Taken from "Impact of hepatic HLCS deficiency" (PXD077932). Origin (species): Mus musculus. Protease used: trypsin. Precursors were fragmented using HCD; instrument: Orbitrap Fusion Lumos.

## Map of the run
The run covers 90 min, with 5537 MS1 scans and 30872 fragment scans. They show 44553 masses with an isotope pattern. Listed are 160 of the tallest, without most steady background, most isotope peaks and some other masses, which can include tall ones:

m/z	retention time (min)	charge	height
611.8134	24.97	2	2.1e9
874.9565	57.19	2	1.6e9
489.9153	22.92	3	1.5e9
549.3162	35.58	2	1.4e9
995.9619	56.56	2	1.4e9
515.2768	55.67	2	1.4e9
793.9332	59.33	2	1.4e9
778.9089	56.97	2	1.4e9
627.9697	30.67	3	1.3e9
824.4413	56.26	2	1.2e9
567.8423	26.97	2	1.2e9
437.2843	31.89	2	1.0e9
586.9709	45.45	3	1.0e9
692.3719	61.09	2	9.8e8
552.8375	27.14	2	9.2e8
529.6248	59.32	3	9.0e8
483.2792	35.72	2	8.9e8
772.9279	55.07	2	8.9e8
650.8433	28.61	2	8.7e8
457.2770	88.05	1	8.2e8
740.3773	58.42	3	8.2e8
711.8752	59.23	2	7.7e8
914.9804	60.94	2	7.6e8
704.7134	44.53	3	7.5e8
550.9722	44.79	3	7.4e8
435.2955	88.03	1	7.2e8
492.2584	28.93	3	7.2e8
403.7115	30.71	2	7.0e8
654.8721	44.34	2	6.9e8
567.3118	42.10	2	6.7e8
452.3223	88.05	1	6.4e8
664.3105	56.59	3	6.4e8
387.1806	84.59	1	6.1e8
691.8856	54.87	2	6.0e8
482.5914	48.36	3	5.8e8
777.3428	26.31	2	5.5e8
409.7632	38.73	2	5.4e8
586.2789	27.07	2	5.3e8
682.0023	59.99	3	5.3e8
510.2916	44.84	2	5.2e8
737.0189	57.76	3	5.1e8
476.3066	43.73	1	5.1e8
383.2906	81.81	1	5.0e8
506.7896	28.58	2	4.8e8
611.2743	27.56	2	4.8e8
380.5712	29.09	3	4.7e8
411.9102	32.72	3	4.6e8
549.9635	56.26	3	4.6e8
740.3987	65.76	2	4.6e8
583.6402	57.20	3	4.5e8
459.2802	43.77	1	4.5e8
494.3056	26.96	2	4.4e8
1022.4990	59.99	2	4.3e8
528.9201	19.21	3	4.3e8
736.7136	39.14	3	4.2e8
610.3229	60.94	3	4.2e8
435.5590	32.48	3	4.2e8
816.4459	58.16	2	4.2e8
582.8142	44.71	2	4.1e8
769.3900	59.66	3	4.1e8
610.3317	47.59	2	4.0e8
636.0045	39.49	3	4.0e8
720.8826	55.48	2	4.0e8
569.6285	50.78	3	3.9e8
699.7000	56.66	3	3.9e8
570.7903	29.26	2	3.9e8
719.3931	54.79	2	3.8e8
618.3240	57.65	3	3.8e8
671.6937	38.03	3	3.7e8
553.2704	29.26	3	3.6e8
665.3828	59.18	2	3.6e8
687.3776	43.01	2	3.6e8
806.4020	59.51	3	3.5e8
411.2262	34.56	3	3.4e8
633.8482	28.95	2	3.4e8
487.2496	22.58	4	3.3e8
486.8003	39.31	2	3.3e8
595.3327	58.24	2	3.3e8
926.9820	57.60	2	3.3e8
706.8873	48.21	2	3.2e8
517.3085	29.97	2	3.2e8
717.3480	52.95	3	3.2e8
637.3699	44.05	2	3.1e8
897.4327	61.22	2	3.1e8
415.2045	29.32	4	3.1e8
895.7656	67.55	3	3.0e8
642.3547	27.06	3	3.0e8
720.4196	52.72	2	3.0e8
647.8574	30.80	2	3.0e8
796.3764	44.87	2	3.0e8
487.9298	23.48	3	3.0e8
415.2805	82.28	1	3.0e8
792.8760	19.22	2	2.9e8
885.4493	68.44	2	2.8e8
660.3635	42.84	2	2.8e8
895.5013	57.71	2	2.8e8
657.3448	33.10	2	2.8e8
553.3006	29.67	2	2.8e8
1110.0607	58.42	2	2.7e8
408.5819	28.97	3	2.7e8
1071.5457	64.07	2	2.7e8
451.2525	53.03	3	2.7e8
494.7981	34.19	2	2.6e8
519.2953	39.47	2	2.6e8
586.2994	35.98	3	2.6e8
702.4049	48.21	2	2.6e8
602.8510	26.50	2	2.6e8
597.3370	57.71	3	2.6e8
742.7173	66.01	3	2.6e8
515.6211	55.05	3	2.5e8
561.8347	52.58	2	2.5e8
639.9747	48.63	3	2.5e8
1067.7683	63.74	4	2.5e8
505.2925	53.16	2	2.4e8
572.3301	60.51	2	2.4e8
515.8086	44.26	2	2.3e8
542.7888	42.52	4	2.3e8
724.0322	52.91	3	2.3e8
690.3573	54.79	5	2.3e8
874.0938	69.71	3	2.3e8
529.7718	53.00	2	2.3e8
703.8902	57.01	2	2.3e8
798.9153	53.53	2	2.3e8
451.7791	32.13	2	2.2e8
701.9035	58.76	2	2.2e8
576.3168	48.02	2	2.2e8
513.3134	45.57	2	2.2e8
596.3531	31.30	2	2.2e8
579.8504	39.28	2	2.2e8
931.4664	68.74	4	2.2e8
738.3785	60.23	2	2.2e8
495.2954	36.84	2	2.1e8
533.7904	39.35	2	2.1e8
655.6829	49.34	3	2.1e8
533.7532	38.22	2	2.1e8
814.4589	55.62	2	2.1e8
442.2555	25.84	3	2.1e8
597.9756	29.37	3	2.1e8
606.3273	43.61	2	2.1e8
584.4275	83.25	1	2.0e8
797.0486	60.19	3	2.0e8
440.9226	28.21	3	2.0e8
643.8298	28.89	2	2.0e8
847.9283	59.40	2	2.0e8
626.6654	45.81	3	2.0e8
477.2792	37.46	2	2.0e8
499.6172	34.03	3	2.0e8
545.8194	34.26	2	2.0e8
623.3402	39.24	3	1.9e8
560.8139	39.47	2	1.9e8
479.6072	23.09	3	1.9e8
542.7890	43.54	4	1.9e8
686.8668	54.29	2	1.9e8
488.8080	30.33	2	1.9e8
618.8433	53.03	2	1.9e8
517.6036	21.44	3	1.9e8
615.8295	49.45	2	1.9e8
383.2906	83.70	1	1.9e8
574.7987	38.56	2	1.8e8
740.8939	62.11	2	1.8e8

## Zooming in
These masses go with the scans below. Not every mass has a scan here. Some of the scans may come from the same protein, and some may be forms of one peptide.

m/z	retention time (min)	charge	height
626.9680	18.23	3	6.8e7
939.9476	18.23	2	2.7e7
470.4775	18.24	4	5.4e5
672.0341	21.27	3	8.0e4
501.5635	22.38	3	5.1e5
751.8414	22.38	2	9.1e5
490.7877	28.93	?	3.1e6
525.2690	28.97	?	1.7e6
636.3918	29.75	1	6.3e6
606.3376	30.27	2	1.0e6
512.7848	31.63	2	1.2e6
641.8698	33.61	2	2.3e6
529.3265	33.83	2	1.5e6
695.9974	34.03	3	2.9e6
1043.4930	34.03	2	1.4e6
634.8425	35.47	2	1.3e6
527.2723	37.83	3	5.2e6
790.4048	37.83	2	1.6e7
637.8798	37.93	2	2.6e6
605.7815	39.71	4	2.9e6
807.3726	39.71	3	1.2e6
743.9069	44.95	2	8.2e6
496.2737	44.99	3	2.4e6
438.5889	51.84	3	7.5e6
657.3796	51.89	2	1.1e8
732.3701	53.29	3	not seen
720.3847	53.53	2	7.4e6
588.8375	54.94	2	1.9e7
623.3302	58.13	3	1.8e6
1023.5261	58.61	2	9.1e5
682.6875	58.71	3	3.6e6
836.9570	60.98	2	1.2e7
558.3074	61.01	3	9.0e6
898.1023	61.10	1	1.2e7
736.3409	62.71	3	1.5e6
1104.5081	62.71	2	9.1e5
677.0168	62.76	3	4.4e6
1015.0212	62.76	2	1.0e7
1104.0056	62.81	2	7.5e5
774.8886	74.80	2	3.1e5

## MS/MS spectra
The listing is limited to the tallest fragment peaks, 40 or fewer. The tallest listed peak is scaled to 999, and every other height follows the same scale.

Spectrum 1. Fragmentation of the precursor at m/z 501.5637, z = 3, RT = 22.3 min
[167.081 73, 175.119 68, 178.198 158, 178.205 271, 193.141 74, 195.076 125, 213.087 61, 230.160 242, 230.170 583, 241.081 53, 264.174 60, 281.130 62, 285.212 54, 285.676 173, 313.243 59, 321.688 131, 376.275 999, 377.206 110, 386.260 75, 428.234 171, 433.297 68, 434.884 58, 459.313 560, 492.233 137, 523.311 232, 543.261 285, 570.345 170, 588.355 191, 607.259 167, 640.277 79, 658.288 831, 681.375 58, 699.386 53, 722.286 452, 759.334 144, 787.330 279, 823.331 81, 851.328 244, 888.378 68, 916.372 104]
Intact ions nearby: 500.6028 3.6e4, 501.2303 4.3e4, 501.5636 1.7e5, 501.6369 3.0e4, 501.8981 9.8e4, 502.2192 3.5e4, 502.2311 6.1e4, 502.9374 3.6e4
Labelled peaks:
230.17 tag ion
376.28 y1
377.21 b1
428.23 b2-CH4SO
459.31 y2-CH4SO
492.23 b2
523.31 y2
543.26 b3-CH4SO
588.36 y3-CH4SO
607.26 b3
658.29 b4-CH4SO
722.29 b4
787.33 b5-CH4SO
823.33 a5
851.33 b5
916.37 b6-CH4SO
Possible peptides: {"[+229.1629]-M[+15.9949]DDDEEM[+15.9949]K[+229.1629]": 0.99}

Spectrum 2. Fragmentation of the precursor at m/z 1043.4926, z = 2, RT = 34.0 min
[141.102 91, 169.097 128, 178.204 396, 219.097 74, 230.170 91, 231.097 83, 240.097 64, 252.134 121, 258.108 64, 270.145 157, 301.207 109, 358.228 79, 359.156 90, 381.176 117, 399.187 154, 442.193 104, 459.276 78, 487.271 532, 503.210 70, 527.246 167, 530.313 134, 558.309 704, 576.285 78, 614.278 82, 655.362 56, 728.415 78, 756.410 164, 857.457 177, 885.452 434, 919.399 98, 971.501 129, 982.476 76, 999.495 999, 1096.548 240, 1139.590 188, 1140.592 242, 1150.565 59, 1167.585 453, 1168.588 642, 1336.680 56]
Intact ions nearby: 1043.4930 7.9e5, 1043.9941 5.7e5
Labelled peaks:
141.10 internal AP-CO
169.10 internal AP
219.10 y2
230.17 tag ion
231.10 internal TE
240.10 internal EQ-H2O
252.13 internal APT-H2O
258.11 internal EQ
270.15 internal APT
301.21 b1
358.23 b2
359.16 internal TEQ
399.19 internal EAPT
442.19 internal PTEN
459.28 a3
487.27 b3
503.21 y5-H2O
527.25 internal PATEQ
530.31 a4
558.31 b4
614.28 internal PATEQS
655.36 b5
728.42 a6
756.41 b6
857.46 a7
885.45 b7
919.40 y9
971.50 a8
982.48 b8-NH3
999.50 b8
1096.55 b9
1139.59 a10
1140.59 a10 iso1
1150.57 b10-NH3
1167.59 b10
1168.59 b10 iso1
Possible peptides: {"[+229.1629]-AGEAPTENPAPATEQSSAE": 0.99}

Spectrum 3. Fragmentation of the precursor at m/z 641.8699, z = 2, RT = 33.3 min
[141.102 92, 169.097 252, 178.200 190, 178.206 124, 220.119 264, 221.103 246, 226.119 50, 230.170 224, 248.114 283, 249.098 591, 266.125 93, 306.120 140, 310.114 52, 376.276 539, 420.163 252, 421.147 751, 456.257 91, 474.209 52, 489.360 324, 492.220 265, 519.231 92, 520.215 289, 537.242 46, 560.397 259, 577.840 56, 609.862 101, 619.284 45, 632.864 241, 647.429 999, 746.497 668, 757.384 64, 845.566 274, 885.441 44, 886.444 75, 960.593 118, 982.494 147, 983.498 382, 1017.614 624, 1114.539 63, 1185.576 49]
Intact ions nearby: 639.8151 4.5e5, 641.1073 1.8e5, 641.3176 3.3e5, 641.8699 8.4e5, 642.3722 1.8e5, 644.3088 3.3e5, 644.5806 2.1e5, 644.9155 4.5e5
Labelled peaks:
230.17 tag ion
248.11 b2-H2O
249.10 b2-NH3
266.13 b2
306.12 b3-NH3
310.11 internal HGD
376.28 y1
420.16 b4-H2O
421.15 b4-NH3
489.36 y2
519.23 b5-H2O
520.22 b5-NH3
537.24 b5
560.40 y3
577.84 y9(2+)
619.28 b6-NH3
632.86 p-H2O(2+)
647.43 y4
746.50 y5
845.57 y6
960.59 y7
1017.61 y8
Possible peptides: {"QHGDVVSAIK[+229.1629]": 0.99}

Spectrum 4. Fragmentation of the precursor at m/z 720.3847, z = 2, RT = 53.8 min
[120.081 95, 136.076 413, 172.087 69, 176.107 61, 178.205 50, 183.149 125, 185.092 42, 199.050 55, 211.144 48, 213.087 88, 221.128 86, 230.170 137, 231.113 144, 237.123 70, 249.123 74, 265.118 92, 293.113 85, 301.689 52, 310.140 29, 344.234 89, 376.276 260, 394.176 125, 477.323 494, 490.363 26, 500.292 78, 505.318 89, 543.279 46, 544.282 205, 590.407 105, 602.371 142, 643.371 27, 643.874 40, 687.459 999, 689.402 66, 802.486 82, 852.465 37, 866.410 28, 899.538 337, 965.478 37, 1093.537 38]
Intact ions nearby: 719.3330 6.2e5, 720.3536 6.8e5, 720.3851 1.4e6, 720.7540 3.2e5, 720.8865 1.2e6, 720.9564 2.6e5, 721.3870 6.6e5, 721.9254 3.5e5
Labelled peaks:
120.08 imm F
136.08 imm Y
183.15 internal PI-CO
185.09 internal PD-CO
211.14 internal PI
213.09 internal PD
221.13 a2
230.17 tag ion
231.11 b2-H2O
237.12 internal TY-CO
249.12 b2
265.12 internal TY
293.11 internal YE
310.14 internal PDP
376.28 y1
394.18 b3-H2O
477.32 y2
590.41 y3
687.46 y4
802.49 y5
899.54 y6
Possible peptides: {"FTYEPDPITK[+229.1629]": 0.99}

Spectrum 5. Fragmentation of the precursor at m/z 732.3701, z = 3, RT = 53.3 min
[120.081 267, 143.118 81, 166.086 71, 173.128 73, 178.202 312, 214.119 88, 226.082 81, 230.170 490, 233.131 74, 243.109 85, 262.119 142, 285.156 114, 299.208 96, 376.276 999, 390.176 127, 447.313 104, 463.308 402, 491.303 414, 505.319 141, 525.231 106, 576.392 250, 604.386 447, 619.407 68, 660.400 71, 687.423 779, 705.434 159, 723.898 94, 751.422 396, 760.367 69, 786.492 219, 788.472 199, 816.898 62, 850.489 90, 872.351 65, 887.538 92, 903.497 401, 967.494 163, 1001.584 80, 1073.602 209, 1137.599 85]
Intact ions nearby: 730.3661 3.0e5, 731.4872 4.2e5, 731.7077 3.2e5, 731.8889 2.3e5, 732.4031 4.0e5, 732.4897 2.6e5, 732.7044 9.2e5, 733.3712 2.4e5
Labelled peaks:
120.08 imm F
230.17 tag ion
262.12 b2
285.16 internal GNI
376.28 y1
390.18 b3
491.30 y2
604.39 y3
687.42 y4-CH4SO
751.42 y4
786.49 y5-CH4SO
850.49 y5
872.35 b8-NH3
887.54 y6-CH4SO
967.49 y15(2+)
1001.58 y7-CH4SO
Possible peptides: {"FNQAQEGNIQNTVM[+15.9949]LDK[+229.1629]": 0.90}

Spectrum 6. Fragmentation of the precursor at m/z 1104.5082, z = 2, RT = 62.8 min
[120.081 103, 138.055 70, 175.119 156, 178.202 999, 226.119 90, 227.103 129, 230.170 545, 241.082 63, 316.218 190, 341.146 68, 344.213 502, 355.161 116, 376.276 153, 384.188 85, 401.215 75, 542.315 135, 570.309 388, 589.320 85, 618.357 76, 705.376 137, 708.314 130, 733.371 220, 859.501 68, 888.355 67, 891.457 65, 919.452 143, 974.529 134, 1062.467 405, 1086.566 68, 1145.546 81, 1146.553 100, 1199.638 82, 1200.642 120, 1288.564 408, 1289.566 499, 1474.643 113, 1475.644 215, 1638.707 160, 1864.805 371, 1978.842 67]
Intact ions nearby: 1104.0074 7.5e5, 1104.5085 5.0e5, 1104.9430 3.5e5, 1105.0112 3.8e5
Labelled peaks:
120.08 imm F
175.12 y1
226.12 internal PQ
227.10 internal PE
230.17 tag ion
316.22 a1
344.21 b1
355.16 internal EPQ
384.19 y3-NH3
401.22 y3
542.32 a3
570.31 b3
705.38 a4
708.31 y5
733.37 b4
891.46 a5
919.45 b5
1062.47 y8
1145.55 b7
1146.55 b7 iso1
1288.56 y10
1289.57 y10 iso1
1474.64 y11
1475.64 y11 iso1
Possible peptides: {"[+229.1629]-NPEYWPEPQEFC[+57.0215]PER picked at isotope +1": 0.99}

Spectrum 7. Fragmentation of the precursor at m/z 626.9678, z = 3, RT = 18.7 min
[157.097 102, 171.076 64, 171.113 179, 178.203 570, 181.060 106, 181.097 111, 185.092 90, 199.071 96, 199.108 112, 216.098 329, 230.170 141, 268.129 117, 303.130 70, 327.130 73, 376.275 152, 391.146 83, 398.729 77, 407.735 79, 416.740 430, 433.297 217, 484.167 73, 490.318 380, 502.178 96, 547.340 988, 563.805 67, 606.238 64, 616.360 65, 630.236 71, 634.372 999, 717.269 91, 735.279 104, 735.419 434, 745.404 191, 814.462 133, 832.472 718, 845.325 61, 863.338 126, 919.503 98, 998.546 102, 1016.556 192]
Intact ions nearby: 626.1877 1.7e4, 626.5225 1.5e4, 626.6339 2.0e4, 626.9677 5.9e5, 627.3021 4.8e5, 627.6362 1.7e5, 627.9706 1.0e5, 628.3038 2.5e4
Labelled peaks:
157.10 internal PS-CO
171.11 internal PT-CO
181.10 internal PT-H2O
185.09 internal PS
199.07 b2-NH3
199.11 internal PT
216.10 b2
230.17 tag ion
303.13 b3
376.28 y1
391.15 internal SSDT
407.74 y7-H2O(2+)
416.74 y7(2+)
433.30 y2
490.32 y3
547.34 y4
563.81 y10-H2O(2+)
606.24 b6
616.36 y5-H2O
634.37 y5
717.27 b7-H2O
735.28 b7
735.42 y6
814.46 y7-H2O
832.47 y7
845.33 b8-H2O
863.34 b8
919.50 y8
998.55 y9-H2O
1016.56 y9
Possible peptides: {"SQSSDTEQPSPTSGGGK[+229.1629]": 0.99}

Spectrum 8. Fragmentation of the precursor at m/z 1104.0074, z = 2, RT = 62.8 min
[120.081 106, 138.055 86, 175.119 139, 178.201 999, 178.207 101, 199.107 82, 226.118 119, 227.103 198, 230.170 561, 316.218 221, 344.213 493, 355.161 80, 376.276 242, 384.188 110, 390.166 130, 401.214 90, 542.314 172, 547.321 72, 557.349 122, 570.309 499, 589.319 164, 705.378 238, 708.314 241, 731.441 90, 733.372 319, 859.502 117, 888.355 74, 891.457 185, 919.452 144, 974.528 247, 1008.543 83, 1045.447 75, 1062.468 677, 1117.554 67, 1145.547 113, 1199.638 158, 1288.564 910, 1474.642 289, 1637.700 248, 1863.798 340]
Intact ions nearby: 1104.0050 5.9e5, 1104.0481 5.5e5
Labelled peaks:
120.08 imm F
175.12 y1
199.11 internal PE-CO
226.12 internal PQ
227.10 internal PE
230.17 tag ion
316.22 a1
344.21 b1
355.16 internal EPQ
384.19 y3-NH3
390.17 internal PEY
401.21 y3
542.31 a3
570.31 b3
705.38 a4
708.31 y5
733.37 b4
891.46 a5
919.45 b5
1045.45 y8-NH3
1062.47 y8
1117.55 a7
1145.55 b7
1288.56 y10
1474.64 y11
1637.70 y12
1863.80 y14
Possible peptides: {"[+229.1629]-NPEYWPEPQEFC[+57.0215]PER": 0.99}

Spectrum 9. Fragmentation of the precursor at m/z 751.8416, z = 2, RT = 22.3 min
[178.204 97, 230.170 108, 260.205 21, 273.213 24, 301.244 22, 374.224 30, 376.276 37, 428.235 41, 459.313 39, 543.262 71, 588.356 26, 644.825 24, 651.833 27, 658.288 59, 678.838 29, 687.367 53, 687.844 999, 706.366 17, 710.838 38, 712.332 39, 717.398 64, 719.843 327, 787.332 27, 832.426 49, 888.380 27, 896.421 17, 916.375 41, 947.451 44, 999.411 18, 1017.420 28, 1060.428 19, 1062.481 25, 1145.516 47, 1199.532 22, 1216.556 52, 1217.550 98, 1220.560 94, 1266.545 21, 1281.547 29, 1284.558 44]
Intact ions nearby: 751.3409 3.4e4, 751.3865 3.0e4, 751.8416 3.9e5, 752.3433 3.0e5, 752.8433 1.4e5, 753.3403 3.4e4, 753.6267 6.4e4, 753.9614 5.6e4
Labelled peaks:
230.17 tag ion
376.28 y1
428.24 b2-CH4SO
459.31 y2-CH4SO
543.26 b3-CH4SO
588.36 y3-CH4SO
658.29 b4-CH4SO
717.40 y4-CH4SO
719.84 p-CH4SO(2+)
787.33 b5-CH4SO
832.43 y5-CH4SO
896.42 y5
916.38 b6-CH4SO
947.45 y6-CH4SO
1062.48 y7-CH4SO
Possible peptides: {"[+229.1629]-M[+15.9949]DDDEEM[+15.9949]K[+229.1629]": 0.90}

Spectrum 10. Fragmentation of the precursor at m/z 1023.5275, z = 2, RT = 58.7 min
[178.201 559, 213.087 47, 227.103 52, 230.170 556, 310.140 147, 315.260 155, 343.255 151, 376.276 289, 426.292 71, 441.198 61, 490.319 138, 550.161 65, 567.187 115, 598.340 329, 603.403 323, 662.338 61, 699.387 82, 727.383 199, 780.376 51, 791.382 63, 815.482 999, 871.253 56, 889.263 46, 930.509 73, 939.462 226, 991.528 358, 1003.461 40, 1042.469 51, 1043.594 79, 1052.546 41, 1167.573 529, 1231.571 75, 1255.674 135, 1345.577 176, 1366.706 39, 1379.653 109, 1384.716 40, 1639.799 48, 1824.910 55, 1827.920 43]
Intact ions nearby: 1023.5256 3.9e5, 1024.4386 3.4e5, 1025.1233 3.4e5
Labelled peaks:
230.17 tag ion
315.26 a1
343.26 b1
376.28 y1
426.29 b2-CH4SO
441.20 internal PDLD
490.32 y2
598.34 b4-CH4SO
603.40 y3
662.34 b4
727.38 b5-CH4SO
791.38 b5
815.48 y5
930.51 y6
939.46 b7-CH4SO
991.53 p-CH4SO(2+)
1003.46 b7
1043.59 y7
1052.55 b8-CH4SO
1167.57 b9-CH4SO
1231.57 b9
1255.67 y9
1366.71 y10-H2O
1379.65 b11-CH4SO
1384.72 y10
1639.80 y13-CH4SO
Possible peptides: {"[+229.1629]-LM[+15.9949]GDEPDLDPDINK[+229.1629]": 0.99}

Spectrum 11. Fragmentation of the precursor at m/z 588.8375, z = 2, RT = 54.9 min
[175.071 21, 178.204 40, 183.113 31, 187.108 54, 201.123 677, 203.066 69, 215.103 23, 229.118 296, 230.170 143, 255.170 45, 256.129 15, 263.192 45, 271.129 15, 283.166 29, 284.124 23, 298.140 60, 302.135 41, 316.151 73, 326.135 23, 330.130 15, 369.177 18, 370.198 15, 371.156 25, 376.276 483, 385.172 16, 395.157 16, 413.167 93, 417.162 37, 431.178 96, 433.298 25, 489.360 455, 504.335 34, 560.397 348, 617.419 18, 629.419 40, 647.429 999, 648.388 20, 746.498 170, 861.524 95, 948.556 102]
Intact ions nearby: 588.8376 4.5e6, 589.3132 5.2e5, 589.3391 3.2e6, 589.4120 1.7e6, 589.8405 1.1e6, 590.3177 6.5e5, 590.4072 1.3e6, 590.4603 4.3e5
Labelled peaks:
175.07 internal SD-CO
187.11 internal VS
201.12 a2
203.07 internal SD
215.10 internal DV
229.12 b2
230.17 tag ion
284.12 internal SDV-H2O
298.14 b3-H2O
302.14 internal SDV
316.15 b3
376.28 y1
413.17 b4-H2O
431.18 b4
489.36 y2
560.40 y3
629.42 y4-H2O
647.43 y4
746.50 y5
861.52 y6
948.56 y7
Possible peptides: {"DLSDVSALK[+229.1629]": 0.99}

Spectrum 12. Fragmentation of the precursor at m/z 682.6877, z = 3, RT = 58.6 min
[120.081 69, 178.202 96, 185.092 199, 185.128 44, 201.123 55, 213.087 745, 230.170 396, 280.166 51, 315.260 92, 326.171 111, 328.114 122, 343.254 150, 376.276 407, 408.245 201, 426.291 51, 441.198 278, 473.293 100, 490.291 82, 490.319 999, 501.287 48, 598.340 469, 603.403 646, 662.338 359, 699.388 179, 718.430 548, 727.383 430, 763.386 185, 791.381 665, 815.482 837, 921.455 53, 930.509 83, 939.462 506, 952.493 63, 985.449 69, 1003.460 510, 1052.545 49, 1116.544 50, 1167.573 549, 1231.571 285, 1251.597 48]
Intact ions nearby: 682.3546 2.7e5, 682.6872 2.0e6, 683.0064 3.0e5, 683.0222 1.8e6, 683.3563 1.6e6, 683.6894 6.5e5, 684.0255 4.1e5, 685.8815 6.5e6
Same neutral mass as scan 10, at another charge and at about the same time. Shared peaks include scan 10's b5, b7, b9, y1, y2, y3, y5 and y6.
Labelled peaks:
185.09 internal PD-CO
213.09 internal PD
230.17 tag ion
315.26 a1
326.17 internal PDL
328.11 internal DPD
343.25 b1
376.28 y1
408.25 y5(2+)
426.29 b2-CH4SO
441.20 internal PDLD
473.29 y2-NH3
490.29 b2
490.32 y2
598.34 b4-CH4SO
603.40 y3
662.34 b4
718.43 y4
727.38 b5-CH4SO
763.39 a5
791.38 b5
815.48 y5
930.51 y6
939.46 b7-CH4SO
985.45 b7-H2O
1003.46 b7
1052.55 b8-CH4SO
1116.54 b8
1167.57 b9-CH4SO
1231.57 b9
Possible peptides: {"[+229.1629]-LM[+15.9949]GDEPDLDPDINK[+229.1629]": 0.99}

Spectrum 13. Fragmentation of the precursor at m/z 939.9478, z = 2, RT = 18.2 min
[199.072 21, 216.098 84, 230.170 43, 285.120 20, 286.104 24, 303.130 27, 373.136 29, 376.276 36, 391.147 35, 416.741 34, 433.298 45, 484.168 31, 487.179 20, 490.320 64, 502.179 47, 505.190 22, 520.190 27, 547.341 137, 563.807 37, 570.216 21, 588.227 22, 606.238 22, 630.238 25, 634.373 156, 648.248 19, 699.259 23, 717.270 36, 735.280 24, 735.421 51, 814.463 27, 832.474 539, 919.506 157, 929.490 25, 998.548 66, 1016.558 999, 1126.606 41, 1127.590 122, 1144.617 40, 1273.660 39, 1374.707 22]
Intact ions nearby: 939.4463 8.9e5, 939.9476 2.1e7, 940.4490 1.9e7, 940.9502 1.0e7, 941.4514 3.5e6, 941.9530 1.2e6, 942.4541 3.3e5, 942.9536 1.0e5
Same neutral mass as scan 7, in a different charge state. Recurring here: that scan's y2, y3, y4, y5, y6, y7, y8 and y9.
Labelled peaks:
199.07 b2-NH3
216.10 b2
230.17 tag ion
285.12 b3-H2O
286.10 b3-NH3
303.13 b3
373.14 b4-NH3
376.28 y1
391.15 internal SSDT
433.30 y2
487.18 b5-H2O
490.32 y3
505.19 b5
547.34 y4
563.81 y10-H2O(2+)
588.23 b6-H2O
606.24 b6
634.37 y5
717.27 b7-H2O
735.28 b7
735.42 y6
814.46 y7-H2O
832.47 y7
919.51 y8
998.55 y9-H2O
1016.56 y9
1126.61 y10-H2O
1127.59 y10-NH3
1144.62 y10
1273.66 y11
1374.71 y12
Possible peptides: {"SQSSDTEQPSPTSGGGK[+229.1629]": 0.99}

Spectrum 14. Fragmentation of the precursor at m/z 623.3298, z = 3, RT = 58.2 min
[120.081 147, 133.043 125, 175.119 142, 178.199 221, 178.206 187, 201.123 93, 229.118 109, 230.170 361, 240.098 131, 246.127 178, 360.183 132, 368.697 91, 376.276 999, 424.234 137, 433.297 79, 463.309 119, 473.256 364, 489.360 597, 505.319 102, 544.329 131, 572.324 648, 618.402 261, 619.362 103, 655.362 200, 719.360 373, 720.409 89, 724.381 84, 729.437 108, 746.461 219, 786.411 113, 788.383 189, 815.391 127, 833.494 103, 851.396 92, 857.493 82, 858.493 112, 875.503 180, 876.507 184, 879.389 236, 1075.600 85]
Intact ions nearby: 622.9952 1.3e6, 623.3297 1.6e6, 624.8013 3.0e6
Labelled peaks:
133.04 imm C(cam)
230.17 tag ion
376.28 y1
473.26 b2
489.36 y2
544.33 a3
572.32 b3
618.40 y3
655.36 b4-CH4SO
719.36 b4
729.44 y4-NH3
746.46 y4
815.39 b5-CH4SO
851.40 a5
857.49 y5-H2O
858.49 y5-H2O iso1
875.50 y5
876.51 y5 iso1
879.39 b5
Possible peptides: {"[+229.1629]-DQVM[+15.9949]C[+57.0215]IEQEIK[+229.1629] picked at isotope +1": 0.99}

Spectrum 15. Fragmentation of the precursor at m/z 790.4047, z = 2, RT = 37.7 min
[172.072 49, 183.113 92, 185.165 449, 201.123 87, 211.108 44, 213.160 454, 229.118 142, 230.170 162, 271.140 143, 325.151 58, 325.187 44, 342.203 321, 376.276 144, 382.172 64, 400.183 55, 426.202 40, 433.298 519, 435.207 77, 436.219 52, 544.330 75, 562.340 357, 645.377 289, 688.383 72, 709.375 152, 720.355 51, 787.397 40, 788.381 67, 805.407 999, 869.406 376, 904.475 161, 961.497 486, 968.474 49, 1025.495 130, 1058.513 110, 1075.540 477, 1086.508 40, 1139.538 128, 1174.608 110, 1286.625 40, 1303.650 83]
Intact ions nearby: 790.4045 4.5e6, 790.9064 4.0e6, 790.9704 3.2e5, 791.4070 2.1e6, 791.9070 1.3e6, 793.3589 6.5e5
Labelled peaks:
172.07 internal NG
185.17 a2
201.12 internal VE-CO
211.11 internal VE-H2O
213.16 b2
229.12 internal VE
230.17 tag ion
271.14 internal VNG
342.20 b3
376.28 y1
400.18 internal EVNG
433.30 y2
544.33 y3-H2O
562.34 y3
645.38 y4-CH4SO
709.38 y4
805.41 y5-CH4SO
869.41 y5
904.48 y6-CH4SO
961.50 y7-CH4SO
968.47 y6
1025.50 y7
1075.54 y8-CH4SO
1139.54 y8
1174.61 y9-CH4SO
1303.65 y10-CH4SO
Possible peptides: {"IVEVNGVC[+57.0215]M[+15.9949]EGK[+229.1629]": 0.99}

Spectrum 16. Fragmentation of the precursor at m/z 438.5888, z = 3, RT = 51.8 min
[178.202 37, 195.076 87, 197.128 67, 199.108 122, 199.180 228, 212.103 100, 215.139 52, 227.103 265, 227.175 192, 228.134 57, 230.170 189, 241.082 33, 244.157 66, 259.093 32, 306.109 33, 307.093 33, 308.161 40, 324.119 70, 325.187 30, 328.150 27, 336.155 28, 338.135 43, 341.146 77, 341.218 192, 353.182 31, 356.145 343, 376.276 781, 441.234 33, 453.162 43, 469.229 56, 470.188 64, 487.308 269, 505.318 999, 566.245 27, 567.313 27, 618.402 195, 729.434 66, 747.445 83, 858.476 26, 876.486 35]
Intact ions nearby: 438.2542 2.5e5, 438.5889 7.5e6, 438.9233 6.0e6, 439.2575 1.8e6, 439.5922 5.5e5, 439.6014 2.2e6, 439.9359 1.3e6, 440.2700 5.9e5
Labelled peaks:
199.11 internal PE-CO
199.18 a2
212.10 internal NP
227.10 internal PE
227.18 b2
228.13 internal LN
230.17 tag ion
241.08 internal EE-H2O
244.16 y2-H2O(2+)
259.09 internal EE
325.19 y6(3+)
338.14 internal PEE-H2O
341.15 internal NPE
341.22 b3
356.15 internal PEE
376.28 y1
469.23 internal PEEI
470.19 internal NPEE
487.31 y2-H2O
505.32 y2
567.31 b5
618.40 y3
729.43 y4-H2O
747.45 y4
858.48 y5-H2O
876.49 y5
Possible peptides: {"ILNPEEIEK[+229.1629]": 0.99}

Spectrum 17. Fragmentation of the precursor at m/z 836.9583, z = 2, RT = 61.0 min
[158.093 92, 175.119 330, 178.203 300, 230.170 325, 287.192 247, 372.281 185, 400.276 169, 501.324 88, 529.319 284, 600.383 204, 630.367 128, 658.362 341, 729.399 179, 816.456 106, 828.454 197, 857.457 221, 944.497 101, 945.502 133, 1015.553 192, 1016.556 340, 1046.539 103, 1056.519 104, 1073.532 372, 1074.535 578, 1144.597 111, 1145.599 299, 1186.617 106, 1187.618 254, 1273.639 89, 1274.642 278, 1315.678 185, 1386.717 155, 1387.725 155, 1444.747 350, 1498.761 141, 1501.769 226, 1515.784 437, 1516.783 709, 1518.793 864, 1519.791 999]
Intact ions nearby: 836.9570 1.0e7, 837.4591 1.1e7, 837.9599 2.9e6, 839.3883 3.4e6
Labelled peaks:
158.09 y1-NH3
175.12 y1
230.17 tag ion
287.19 b1
372.28 a2
400.28 b2
501.32 a3
529.32 b3
600.38 y5
630.37 a4
658.36 b4
729.40 b5
816.46 y7
857.46 b6
944.50 b7
1015.55 y9
1073.53 b8
1144.60 y10
1186.62 b9
1273.64 y11
1386.72 y12
1387.73 y12 iso1
Possible peptides: {"[+229.1629]-GLEEAQSEIQALR": 0.99}

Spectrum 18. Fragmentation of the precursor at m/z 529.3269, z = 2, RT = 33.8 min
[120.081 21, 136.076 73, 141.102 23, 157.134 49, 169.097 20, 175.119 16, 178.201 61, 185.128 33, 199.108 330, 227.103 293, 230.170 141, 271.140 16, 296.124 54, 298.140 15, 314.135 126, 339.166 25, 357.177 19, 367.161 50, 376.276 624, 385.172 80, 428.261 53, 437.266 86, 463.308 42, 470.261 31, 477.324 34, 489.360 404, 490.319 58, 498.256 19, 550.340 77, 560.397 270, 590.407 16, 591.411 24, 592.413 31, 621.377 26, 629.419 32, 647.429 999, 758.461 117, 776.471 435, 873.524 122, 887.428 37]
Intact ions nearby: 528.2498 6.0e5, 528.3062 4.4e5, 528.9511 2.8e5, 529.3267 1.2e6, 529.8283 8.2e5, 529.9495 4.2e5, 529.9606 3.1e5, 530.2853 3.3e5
Labelled peaks:
141.10 internal AP-CO
157.13 a2
169.10 internal AP
185.13 b2
199.11 internal PE-CO
227.10 internal PE
230.17 tag ion
296.12 internal PES-H2O
298.14 internal APE
314.14 internal PES
376.28 y1
385.17 internal APES
428.26 y6-H2O(2+)
437.27 y6(2+)
470.26 a5
489.36 y2
498.26 b5
560.40 y3
629.42 y4-H2O
647.43 y4
758.46 y5-H2O
776.47 y5
873.52 y6
Possible peptides: {"IAPESAIK[+229.1629]": 0.99}

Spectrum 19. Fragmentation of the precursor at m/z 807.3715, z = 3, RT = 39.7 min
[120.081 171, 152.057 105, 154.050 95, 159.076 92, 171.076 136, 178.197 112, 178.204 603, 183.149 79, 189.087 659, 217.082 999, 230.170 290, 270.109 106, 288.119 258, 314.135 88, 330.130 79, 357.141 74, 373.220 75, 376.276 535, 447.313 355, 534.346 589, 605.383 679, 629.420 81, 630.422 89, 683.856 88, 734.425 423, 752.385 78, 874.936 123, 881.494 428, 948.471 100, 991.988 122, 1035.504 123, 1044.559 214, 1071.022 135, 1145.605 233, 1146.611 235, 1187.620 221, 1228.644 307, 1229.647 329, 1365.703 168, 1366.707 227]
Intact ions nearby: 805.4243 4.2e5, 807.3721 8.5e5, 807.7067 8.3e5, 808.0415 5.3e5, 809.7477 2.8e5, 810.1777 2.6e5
Labelled peaks:
120.08 imm F
159.08 internal AS
189.09 a2
217.08 b2
230.17 tag ion
270.11 b3-H2O
288.12 b3
357.14 b4-H2O
376.28 y1
447.31 y2
534.35 y3
605.38 y4
734.43 y5
881.49 y6
1044.56 y7
1145.61 y8
1146.61 y8 iso1
1228.64 y9-CH4SO
1229.65 y9-CH4SO iso1
1365.70 y10-CH4SO
1366.71 y10-CH4SO iso1
Possible peptides: {"SEASSFSASHHM[+15.9949]TYFEASAK[+229.1629]": 0.90, "SEASSFSASH[+15.9949]HMTYFEASAK[+229.1629]": 0.05, "SEASSFSASHH[+15.9949]MTYFEASAK[+229.1629]": 0.05}

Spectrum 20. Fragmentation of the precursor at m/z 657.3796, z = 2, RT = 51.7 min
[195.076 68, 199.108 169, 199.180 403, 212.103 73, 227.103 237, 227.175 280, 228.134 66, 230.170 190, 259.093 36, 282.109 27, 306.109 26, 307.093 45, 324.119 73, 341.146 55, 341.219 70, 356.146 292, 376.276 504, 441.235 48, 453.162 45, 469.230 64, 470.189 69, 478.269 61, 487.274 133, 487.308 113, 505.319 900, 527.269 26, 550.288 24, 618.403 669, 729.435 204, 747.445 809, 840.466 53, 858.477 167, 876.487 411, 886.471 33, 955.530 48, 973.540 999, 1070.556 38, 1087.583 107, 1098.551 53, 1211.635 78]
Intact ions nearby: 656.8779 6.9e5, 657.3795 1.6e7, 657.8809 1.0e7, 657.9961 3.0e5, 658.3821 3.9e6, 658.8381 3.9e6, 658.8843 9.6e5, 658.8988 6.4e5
The same neutral mass as scan 16, at another charge and at about the same time. The peaks in common include scan 16's b2, b3, y1, y2, y3, y4 and y5.
Labelled peaks:
199.11 internal PE-CO
199.18 a2
212.10 internal NP
227.10 internal PE
227.18 b2
228.13 internal LN
230.17 tag ion
259.09 internal EE
341.15 internal NPE
341.22 b3
356.15 internal PEE
376.28 y1
469.23 internal PEEI
470.19 internal NPEE
478.27 y6-H2O(2+)
487.27 y6(2+)
487.31 y2-H2O
505.32 y2
550.29 b5-NH3
618.40 y3
729.44 y4-H2O
747.45 y4
858.48 y5-H2O
876.49 y5
955.53 y6-H2O
973.54 y6
1070.56 y7-NH3
1087.58 y7
Possible peptides: {"ILNPEEIEK[+229.1629]": 0.99}

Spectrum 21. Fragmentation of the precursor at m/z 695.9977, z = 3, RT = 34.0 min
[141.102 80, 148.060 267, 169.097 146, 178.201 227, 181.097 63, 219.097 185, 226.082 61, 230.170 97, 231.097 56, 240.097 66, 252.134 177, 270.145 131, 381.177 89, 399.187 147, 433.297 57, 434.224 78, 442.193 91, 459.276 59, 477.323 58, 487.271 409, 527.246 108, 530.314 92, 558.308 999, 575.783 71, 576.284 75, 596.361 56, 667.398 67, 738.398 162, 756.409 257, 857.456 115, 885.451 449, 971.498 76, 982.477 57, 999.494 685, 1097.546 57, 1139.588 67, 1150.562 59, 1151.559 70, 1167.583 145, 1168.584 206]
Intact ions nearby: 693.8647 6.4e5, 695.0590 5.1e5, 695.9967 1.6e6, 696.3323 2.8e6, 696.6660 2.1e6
Same neutral mass as scan 2, at another charge and at about the same time. Recurring here: scan 2's b3, b4, b6, b7, b8, b10 and y2.
Labelled peaks:
141.10 internal AP-CO
148.06 y1
169.10 internal AP
219.10 y2
230.17 tag ion
231.10 internal TE
252.13 internal APT-H2O
270.15 internal APT
399.19 internal EAPT
442.19 internal PTEN
459.28 a3
487.27 b3
527.25 internal PATEQ
530.31 a4
558.31 b4
738.40 b6-H2O
756.41 b6
857.46 a7
885.45 b7
971.50 a8
999.49 b8
1139.59 a10
1150.56 b10-NH3
1151.56 b10-NH3 iso1
1167.58 b10
1168.58 b10 iso1
Possible peptides: {"[+229.1629]-AGEAPTENPAPATEQSSAE": 0.90}

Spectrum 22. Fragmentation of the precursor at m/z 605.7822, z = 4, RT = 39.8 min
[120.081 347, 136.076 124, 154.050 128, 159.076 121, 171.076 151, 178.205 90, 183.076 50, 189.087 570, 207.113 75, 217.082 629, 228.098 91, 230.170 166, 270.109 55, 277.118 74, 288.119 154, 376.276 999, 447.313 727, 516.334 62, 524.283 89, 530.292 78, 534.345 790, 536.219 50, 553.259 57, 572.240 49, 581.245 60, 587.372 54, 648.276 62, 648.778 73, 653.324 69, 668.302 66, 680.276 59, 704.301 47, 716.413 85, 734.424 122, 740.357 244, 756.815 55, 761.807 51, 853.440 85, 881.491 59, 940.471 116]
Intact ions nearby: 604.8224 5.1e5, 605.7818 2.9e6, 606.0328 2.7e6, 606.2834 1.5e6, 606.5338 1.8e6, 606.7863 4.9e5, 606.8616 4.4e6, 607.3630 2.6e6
Same neutral mass as scan 19, in a different charge state and at about the same time. Recurring here: scan 19's b2, b3, y1, y2, y3, y5 and y6.
Labelled peaks:
120.08 imm F
136.08 imm Y
159.08 internal AS
189.09 a2
217.08 b2
230.17 tag ion
270.11 b3-H2O
277.12 internal FE
288.12 b3
376.28 y1
447.31 y2
516.33 y3-H2O
534.35 y3
587.37 y4-H2O
716.41 y5-H2O
734.42 y5
881.49 y6
Possible peptides: {"SEASSFSASHHM[+15.9949]TYFEASAK[+229.1629]": 0.80}

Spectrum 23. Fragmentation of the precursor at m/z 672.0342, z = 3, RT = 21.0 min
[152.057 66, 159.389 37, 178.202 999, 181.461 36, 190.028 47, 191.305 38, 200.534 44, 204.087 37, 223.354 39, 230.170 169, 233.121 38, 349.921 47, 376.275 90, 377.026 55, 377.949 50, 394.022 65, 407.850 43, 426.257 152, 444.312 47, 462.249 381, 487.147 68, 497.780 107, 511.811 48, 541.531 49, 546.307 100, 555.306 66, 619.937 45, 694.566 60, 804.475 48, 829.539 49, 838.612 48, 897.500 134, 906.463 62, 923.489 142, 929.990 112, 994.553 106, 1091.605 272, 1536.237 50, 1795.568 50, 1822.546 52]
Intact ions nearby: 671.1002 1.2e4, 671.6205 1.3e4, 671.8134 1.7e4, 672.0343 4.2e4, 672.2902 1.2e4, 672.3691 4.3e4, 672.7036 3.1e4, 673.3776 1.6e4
Labelled peaks:
230.17 tag ion
376.28 y1
462.25 b8(2+)
497.78 y7(2+)
546.31 y8(2+)
555.31 b5
897.50 y6
906.46 b8-NH3
923.49 b8
994.55 y7
1091.61 y8
Possible peptides: {"[+229.1629]-GGGPGPRDPPPGETHK[+229.1629]": 0.90}

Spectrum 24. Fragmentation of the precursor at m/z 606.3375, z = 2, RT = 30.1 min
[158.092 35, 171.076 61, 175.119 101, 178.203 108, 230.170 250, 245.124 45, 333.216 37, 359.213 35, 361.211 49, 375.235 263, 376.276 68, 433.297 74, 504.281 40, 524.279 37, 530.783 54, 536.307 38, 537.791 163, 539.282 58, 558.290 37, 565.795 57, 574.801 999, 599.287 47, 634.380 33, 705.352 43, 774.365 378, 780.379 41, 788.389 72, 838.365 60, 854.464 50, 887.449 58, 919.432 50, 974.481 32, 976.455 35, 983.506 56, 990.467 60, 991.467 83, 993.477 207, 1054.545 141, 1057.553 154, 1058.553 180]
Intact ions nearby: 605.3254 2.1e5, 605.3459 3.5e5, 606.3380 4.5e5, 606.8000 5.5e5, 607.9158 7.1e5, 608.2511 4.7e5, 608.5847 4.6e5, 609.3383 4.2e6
Labelled peaks:
230.17 tag ion
359.21 b1
376.28 y1
433.30 y2
Possible peptides: {"[+229.1629]-EGYAEGK[+229.1629]": 0.90}

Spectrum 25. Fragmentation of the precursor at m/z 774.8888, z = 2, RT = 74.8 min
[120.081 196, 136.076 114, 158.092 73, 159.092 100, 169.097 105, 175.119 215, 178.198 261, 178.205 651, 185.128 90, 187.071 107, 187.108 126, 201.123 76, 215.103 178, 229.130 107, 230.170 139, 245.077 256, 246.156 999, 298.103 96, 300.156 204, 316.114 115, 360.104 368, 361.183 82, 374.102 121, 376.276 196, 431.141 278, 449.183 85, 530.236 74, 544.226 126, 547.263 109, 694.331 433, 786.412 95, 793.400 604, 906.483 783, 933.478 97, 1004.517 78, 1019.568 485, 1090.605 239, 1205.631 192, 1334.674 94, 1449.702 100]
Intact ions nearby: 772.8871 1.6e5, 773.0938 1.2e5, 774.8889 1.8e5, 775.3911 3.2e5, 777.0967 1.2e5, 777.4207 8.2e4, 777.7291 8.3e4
Labelled peaks:
120.08 imm F
158.09 y1-NH3
159.09 imm W
175.12 y1
185.13 internal AL
187.07 internal DA
187.11 a2
215.10 b2
229.13 y2-NH3
245.08 internal DE
246.16 y2
298.10 internal EDA-H2O
300.16 internal DAL
316.11 internal EDA
360.10 internal DED
361.18 y3
431.14 internal DEDA
449.18 internal FWD
530.24 y4-NH3
547.26 y4
694.33 y5
793.40 y6
906.48 y7
1019.57 y8
1090.61 y9
1205.63 y10
1334.67 y11
1449.70 y12
Possible peptides: {"VDEDALLVFWDAR": 0.99}

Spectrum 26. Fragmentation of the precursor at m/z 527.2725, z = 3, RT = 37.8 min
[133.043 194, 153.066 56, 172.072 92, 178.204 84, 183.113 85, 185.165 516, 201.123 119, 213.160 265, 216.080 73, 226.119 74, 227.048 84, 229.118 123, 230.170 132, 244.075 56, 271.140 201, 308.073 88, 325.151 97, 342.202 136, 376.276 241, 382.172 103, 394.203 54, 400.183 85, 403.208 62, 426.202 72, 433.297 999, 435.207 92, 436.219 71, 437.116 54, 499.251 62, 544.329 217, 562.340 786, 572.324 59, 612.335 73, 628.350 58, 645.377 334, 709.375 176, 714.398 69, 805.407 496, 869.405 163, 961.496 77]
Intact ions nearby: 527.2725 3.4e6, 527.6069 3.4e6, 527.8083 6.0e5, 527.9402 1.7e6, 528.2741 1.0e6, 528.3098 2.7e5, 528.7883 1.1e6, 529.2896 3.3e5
Same neutral mass as scan 15, in a different charge state and at about the same time. Shared peaks include scan 15's b2, b3, y1, y2, y3, y4 and y5.
Labelled peaks:
133.04 imm C(cam)
172.07 internal NG
185.17 a2
201.12 internal VE-CO
213.16 b2
229.12 internal VE
230.17 tag ion
271.14 internal VNG
308.07 internal C[+57.0215]M[+15.9949]
342.20 b3
376.28 y1
400.18 internal EVNG
403.21 y5-CH4SO(2+)
426.20 y5-H2O(2+)
433.30 y2
435.21 y5(2+)
437.12 internal C[+57.0215]M[+15.9949]E
544.33 y3-H2O
562.34 y3
612.34 b6
645.38 y4-CH4SO
709.38 y4
805.41 y5-CH4SO
869.41 y5
961.50 y7-CH4SO
Possible peptides: {"IVEVNGVC[+57.0215]M[+15.9949]EGK[+229.1629]": 0.99}

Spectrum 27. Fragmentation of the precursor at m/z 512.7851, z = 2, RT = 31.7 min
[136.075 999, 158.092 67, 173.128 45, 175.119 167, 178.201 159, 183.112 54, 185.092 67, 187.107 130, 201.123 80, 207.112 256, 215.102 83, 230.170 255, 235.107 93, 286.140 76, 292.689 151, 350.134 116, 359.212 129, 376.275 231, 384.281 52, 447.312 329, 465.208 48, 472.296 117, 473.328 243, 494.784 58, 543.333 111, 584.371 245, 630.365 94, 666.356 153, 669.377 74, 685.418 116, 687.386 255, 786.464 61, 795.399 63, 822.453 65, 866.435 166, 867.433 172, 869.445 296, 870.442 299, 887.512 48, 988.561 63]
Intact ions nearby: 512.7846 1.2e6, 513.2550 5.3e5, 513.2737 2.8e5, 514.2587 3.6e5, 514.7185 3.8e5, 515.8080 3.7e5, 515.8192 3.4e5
Labelled peaks:
136.08 imm Y
158.09 y1-NH3
175.12 y1
230.17 tag ion
359.21 b1
465.21 y4-NH3
472.30 b2
543.33 b3
630.37 b4
666.36 y6
669.38 b5-H2O
687.39 b5
Possible peptides: {"[+229.1629]-ELASGYR": 0.99}

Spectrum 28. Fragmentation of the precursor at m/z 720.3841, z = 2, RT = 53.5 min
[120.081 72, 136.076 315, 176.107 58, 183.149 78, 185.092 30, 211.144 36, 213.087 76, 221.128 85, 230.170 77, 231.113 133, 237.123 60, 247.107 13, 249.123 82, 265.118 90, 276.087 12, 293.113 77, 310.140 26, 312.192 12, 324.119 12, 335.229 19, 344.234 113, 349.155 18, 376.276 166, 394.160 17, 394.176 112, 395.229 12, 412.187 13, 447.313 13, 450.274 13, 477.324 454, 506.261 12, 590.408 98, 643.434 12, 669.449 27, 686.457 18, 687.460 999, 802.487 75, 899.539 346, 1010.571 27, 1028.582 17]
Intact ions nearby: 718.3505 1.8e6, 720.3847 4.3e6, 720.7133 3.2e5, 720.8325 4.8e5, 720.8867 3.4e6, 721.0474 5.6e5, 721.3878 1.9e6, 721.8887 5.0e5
The same precursor as scan 4 and at about the same time. The peaks in common include that scan's b2, y1, y2, y3, y4, y5 and y6.
Labelled peaks:
120.08 imm F
136.08 imm Y
183.15 internal PI-CO
185.09 internal PD-CO
211.14 internal PI
213.09 internal PD
221.13 a2
230.17 tag ion
231.11 b2-H2O
237.12 internal TY-CO
247.11 internal TY-H2O
249.12 b2
265.12 internal TY
293.11 internal YE
310.14 internal PDP
312.19 internal PIT
376.28 y1
394.16 internal TYE
394.18 b3-H2O
412.19 b3
450.27 y6(2+)
477.32 y2
590.41 y3
669.45 y4-H2O
687.46 y4
802.49 y5
899.54 y6
1010.57 y7-H2O
1028.58 y7
Possible peptides: {"FTYEPDPITK[+229.1629]": 0.99}

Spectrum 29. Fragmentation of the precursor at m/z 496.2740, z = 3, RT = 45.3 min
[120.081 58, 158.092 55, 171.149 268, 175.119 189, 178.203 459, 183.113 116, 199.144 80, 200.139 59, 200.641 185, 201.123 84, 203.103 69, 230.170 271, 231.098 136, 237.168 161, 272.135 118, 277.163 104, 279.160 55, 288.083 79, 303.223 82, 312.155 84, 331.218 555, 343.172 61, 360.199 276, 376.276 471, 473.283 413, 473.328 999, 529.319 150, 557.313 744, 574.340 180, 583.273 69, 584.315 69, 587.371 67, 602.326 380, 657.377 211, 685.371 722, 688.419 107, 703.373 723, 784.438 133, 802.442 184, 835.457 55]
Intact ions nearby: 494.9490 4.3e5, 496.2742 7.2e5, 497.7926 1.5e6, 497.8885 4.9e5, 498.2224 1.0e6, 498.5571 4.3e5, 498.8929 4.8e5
Labelled peaks:
158.09 y1-NH3
175.12 y1
183.11 internal VT-H2O
201.12 internal VT
203.10 internal TE-CO
230.17 tag ion
231.10 internal TE
272.14 y2-NH3
303.22 a1
331.22 b1
343.17 y3-NH3
360.20 y3
473.28 y4
529.32 a3
557.31 b3
584.32 y5-H2O
602.33 y5
657.38 a4
685.37 b4
703.37 y6
784.44 b5
802.44 y7
Possible peptides: {"[+229.1629]-TPEQVTEIANR": 0.99}

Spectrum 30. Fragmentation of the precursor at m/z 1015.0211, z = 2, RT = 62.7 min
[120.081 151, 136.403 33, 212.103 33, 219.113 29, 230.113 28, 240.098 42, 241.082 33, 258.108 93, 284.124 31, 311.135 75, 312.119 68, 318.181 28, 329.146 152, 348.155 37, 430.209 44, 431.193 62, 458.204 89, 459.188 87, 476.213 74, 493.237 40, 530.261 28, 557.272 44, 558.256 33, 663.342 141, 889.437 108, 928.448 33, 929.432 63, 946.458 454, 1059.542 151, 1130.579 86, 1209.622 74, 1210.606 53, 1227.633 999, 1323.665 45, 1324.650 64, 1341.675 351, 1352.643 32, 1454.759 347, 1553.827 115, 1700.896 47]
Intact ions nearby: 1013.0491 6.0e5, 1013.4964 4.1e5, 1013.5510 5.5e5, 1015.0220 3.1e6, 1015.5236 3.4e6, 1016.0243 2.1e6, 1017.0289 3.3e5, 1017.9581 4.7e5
Labelled peaks:
120.08 imm F
212.10 internal NP
219.11 internal AF
230.11 a2
240.10 b2-H2O
241.08 b2-NH3
258.11 b2
284.12 internal GPE
311.14 b3-H2O
312.12 b3-NH3
318.18 internal AFV
329.15 b3
348.16 internal EAF
458.20 b4-H2O
459.19 b4-NH3
476.21 b4
493.24 y5
557.27 b5-H2O
558.26 b5-NH3
663.34 y7
889.44 y9
928.45 y10-H2O
929.43 y10-NH3
946.46 y10
1059.54 y11
1130.58 y12
1209.62 y13-H2O
1210.61 y13-NH3
1227.63 y13
1323.67 y14-H2O
1324.65 y14-NH3
1341.68 y14
1454.76 y15
1553.83 y16
1700.90 y17
Possible peptides: {"QEAFVLNPAIGPEGLSGSSR": 0.99}

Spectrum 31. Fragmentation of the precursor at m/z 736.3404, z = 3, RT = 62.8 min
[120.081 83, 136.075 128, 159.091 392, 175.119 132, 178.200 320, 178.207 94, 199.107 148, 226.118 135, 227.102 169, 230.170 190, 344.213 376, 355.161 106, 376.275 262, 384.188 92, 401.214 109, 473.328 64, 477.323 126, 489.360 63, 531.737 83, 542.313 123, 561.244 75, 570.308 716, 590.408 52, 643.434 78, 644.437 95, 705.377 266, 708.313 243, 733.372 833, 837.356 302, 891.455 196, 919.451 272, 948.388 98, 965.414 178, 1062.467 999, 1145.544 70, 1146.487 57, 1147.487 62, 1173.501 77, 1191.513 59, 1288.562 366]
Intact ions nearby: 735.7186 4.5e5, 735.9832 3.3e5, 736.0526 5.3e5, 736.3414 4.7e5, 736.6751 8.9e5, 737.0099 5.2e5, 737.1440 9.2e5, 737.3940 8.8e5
The same neutral mass as scan 8, in a different charge state and at about the same time. The peaks in common include scan 8's b4, b5, b7, y1, y3, y5, y8 and y10.
Labelled peaks:
120.08 imm F
136.08 imm Y
159.09 imm W
175.12 y1
199.11 internal PE-CO
226.12 internal PQ
227.10 internal PE
230.17 tag ion
344.21 b1
355.16 internal EPQ
384.19 y3-NH3
401.21 y3
531.74 y8(2+)
542.31 a3
561.24 y4
570.31 b3
705.38 a4
708.31 y5
733.37 b4
837.36 y6
891.46 a5
919.45 b5
948.39 y7-NH3
965.41 y7
1062.47 y8
1145.54 b7
1173.50 y9-H2O
1191.51 y9
1288.56 y10
Possible peptides: {"[+229.1629]-NPEYWPEPQEFC[+57.0215]PER": 0.99}

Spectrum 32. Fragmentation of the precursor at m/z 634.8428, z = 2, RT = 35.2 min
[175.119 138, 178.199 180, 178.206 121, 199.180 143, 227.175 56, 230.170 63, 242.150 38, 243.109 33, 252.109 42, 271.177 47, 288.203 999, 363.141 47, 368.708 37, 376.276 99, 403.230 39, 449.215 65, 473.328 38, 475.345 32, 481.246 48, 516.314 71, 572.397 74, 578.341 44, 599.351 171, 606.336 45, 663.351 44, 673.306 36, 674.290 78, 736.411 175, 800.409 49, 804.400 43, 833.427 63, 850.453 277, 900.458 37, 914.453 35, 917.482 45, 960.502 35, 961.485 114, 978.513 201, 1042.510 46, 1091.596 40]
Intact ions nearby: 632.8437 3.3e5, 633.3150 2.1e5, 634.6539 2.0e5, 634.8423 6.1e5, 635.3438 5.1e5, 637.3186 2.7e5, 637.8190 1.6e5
Labelled peaks:
175.12 y1
199.18 a2
227.18 b2
242.15 internal LQ
243.11 internal QN
252.11 internal NH
271.18 y2-NH3
288.20 y2
403.23 y3
449.22 y7-NH3(2+)
516.31 y4
578.34 a5
599.35 y5-CH4SO
606.34 b5
663.35 y5
736.41 y6-CH4SO
800.41 y6
850.45 y7-CH4SO
914.45 y7
917.48 b8-CH4SO
978.51 y8-CH4SO
1042.51 y8
1091.60 y9-CH4SO
Possible peptides: {"ILQNHM[+15.9949]LDLR": 0.99}

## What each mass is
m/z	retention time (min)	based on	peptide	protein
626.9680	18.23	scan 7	SQSSDTEQPSPTSGGGK[+229.1629]	Eif4b
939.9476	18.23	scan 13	SQSSDTEQPSPTSGGGK[+229.1629]	Eif4b
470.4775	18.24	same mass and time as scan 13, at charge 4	SQSSDTEQPSPTSGGGK[+229.1629]	Eif4b
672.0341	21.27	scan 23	[+229.1629]-GGGPGPRDPPPGETHK[+229.1629]	Rras
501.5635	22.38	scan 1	[+229.1629]-M[+15.9949]DDDEEM[+15.9949]K[+229.1629]	Usp9x (or a close relative)
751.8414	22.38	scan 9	[+229.1629]-M[+15.9949]DDDEEM[+15.9949]K[+229.1629]	Usp9x (or a close relative)
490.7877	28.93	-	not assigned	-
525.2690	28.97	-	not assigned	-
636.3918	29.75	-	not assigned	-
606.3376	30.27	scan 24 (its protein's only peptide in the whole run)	[+229.1629]-EGYAEGK[+229.1629]	Fkbp7 (rests on one peptide)
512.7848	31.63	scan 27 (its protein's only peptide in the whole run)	[+229.1629]-ELASGYR	Cpd (rests on one peptide)
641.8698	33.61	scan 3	QHGDVVSAIK[+229.1629]	Nherf1
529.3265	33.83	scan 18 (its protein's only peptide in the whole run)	IAPESAIK[+229.1629]	Slc25a23 (or a close relative) (rests on one peptide)
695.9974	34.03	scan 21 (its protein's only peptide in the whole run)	[+229.1629]-AGEAPTENPAPATEQSSAE	Ybx3 (rests on one peptide)
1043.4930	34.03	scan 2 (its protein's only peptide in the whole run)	[+229.1629]-AGEAPTENPAPATEQSSAE	Ybx3 (rests on one peptide)
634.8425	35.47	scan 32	ILQNHM[+15.9949]LDLR	Gckr
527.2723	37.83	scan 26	IVEVNGVC[+57.0215]M[+15.9949]EGK[+229.1629]	Nherf1
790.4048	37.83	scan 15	IVEVNGVC[+57.0215]M[+15.9949]EGK[+229.1629]	Nherf1
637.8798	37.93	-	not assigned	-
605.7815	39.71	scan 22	SEASSFSASHHM[+15.9949]TYFEASAK[+229.1629] (uncertain)	Rras, if the peptide is right
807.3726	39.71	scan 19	SEASSFSASHHM[+15.9949]TYFEASAK[+229.1629] (site uncertain)	Rras
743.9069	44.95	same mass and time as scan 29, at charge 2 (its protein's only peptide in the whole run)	[+229.1629]-TPEQVTEIANR	Timm50 (rests on one peptide)
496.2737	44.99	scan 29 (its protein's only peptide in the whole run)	[+229.1629]-TPEQVTEIANR	Timm50 (rests on one peptide)
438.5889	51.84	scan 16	ILNPEEIEK[+229.1629]	Psma7
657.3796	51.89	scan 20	ILNPEEIEK[+229.1629]	Psma7
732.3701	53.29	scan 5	FNQAQEGNIQNTVM[+15.9949]LDK[+229.1629]	Stat1
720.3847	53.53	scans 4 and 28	FTYEPDPITK[+229.1629]	Stat1
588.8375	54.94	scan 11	DLSDVSALK[+229.1629]	Clec4f
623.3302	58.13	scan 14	[+229.1629]-DQVM[+15.9949]C[+57.0215]IEQEIK[+229.1629] picked at isotope +1	Stat1
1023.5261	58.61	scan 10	[+229.1629]-LM[+15.9949]GDEPDLDPDINK[+229.1629]	Usp9x
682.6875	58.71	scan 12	[+229.1629]-LM[+15.9949]GDEPDLDPDINK[+229.1629]	Usp9x
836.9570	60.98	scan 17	[+229.1629]-GLEEAQSEIQALR	Clec4f
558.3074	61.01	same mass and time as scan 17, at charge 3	[+229.1629]-GLEEAQSEIQALR	Clec4f
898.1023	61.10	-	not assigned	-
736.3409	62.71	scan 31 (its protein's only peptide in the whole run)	[+229.1629]-NPEYWPEPQEFC[+57.0215]PER	Cyp3a25 (rests on one peptide)
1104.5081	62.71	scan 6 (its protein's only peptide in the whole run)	[+229.1629]-NPEYWPEPQEFC[+57.0215]PER picked at isotope +1	Cyp3a25 (rests on one peptide)
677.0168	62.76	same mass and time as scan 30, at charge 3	QEAFVLNPAIGPEGLSGSSR	Gckr
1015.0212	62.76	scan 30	QEAFVLNPAIGPEGLSGSSR	Gckr
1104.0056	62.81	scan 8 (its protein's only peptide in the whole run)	[+229.1629]-NPEYWPEPQEFC[+57.0215]PER	Cyp3a25 (rests on one peptide)
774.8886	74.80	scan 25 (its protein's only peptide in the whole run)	VDEDALLVFWDAR	Wdr89 (rests on one peptide)

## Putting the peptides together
- Scans 1, 9, 10 and 12: 2 peptides of Ubiquitin carboxyl-terminal hydrolase 9X (Usp9x, P70398). These scans cover residues 704-717 and 1910-1917 of its 2559 residues. 1 of the peptides could also come from a close relative.
- Scans 3, 15 and 26: 2 peptides of Na(+)/H(+) exchange regulatory cofactor NHE-RF1 (Nherf1, P70441). These scans cover residues 194-215 of its 355 residues.
- Scans 4, 5, 14 and 28: 3 peptides of Signal transducer and activator of transcription 1 (Stat1, P42225). These scans cover residues 122-138, 151-161 and 287-296 of its 749 residues.
- Scans 11 and 17: 2 peptides of C-type lectin domain family 4 member F (Clec4f, P70194). These scans cover residues 220-232 and 339-347 of its 548 residues.
- Scans 19 and 23: 2 peptides of Ras-related protein R-Ras (Rras, P10833). These scans cover residues 16-31 and 155-174 of its 218 residues. Scan 22 may belong here too.
- Scans 30 and 32: 2 peptides of Glucokinase regulatory protein (Gckr, Q91X44). These scans cover residues 240-259 and 500-509 of its 623 residues.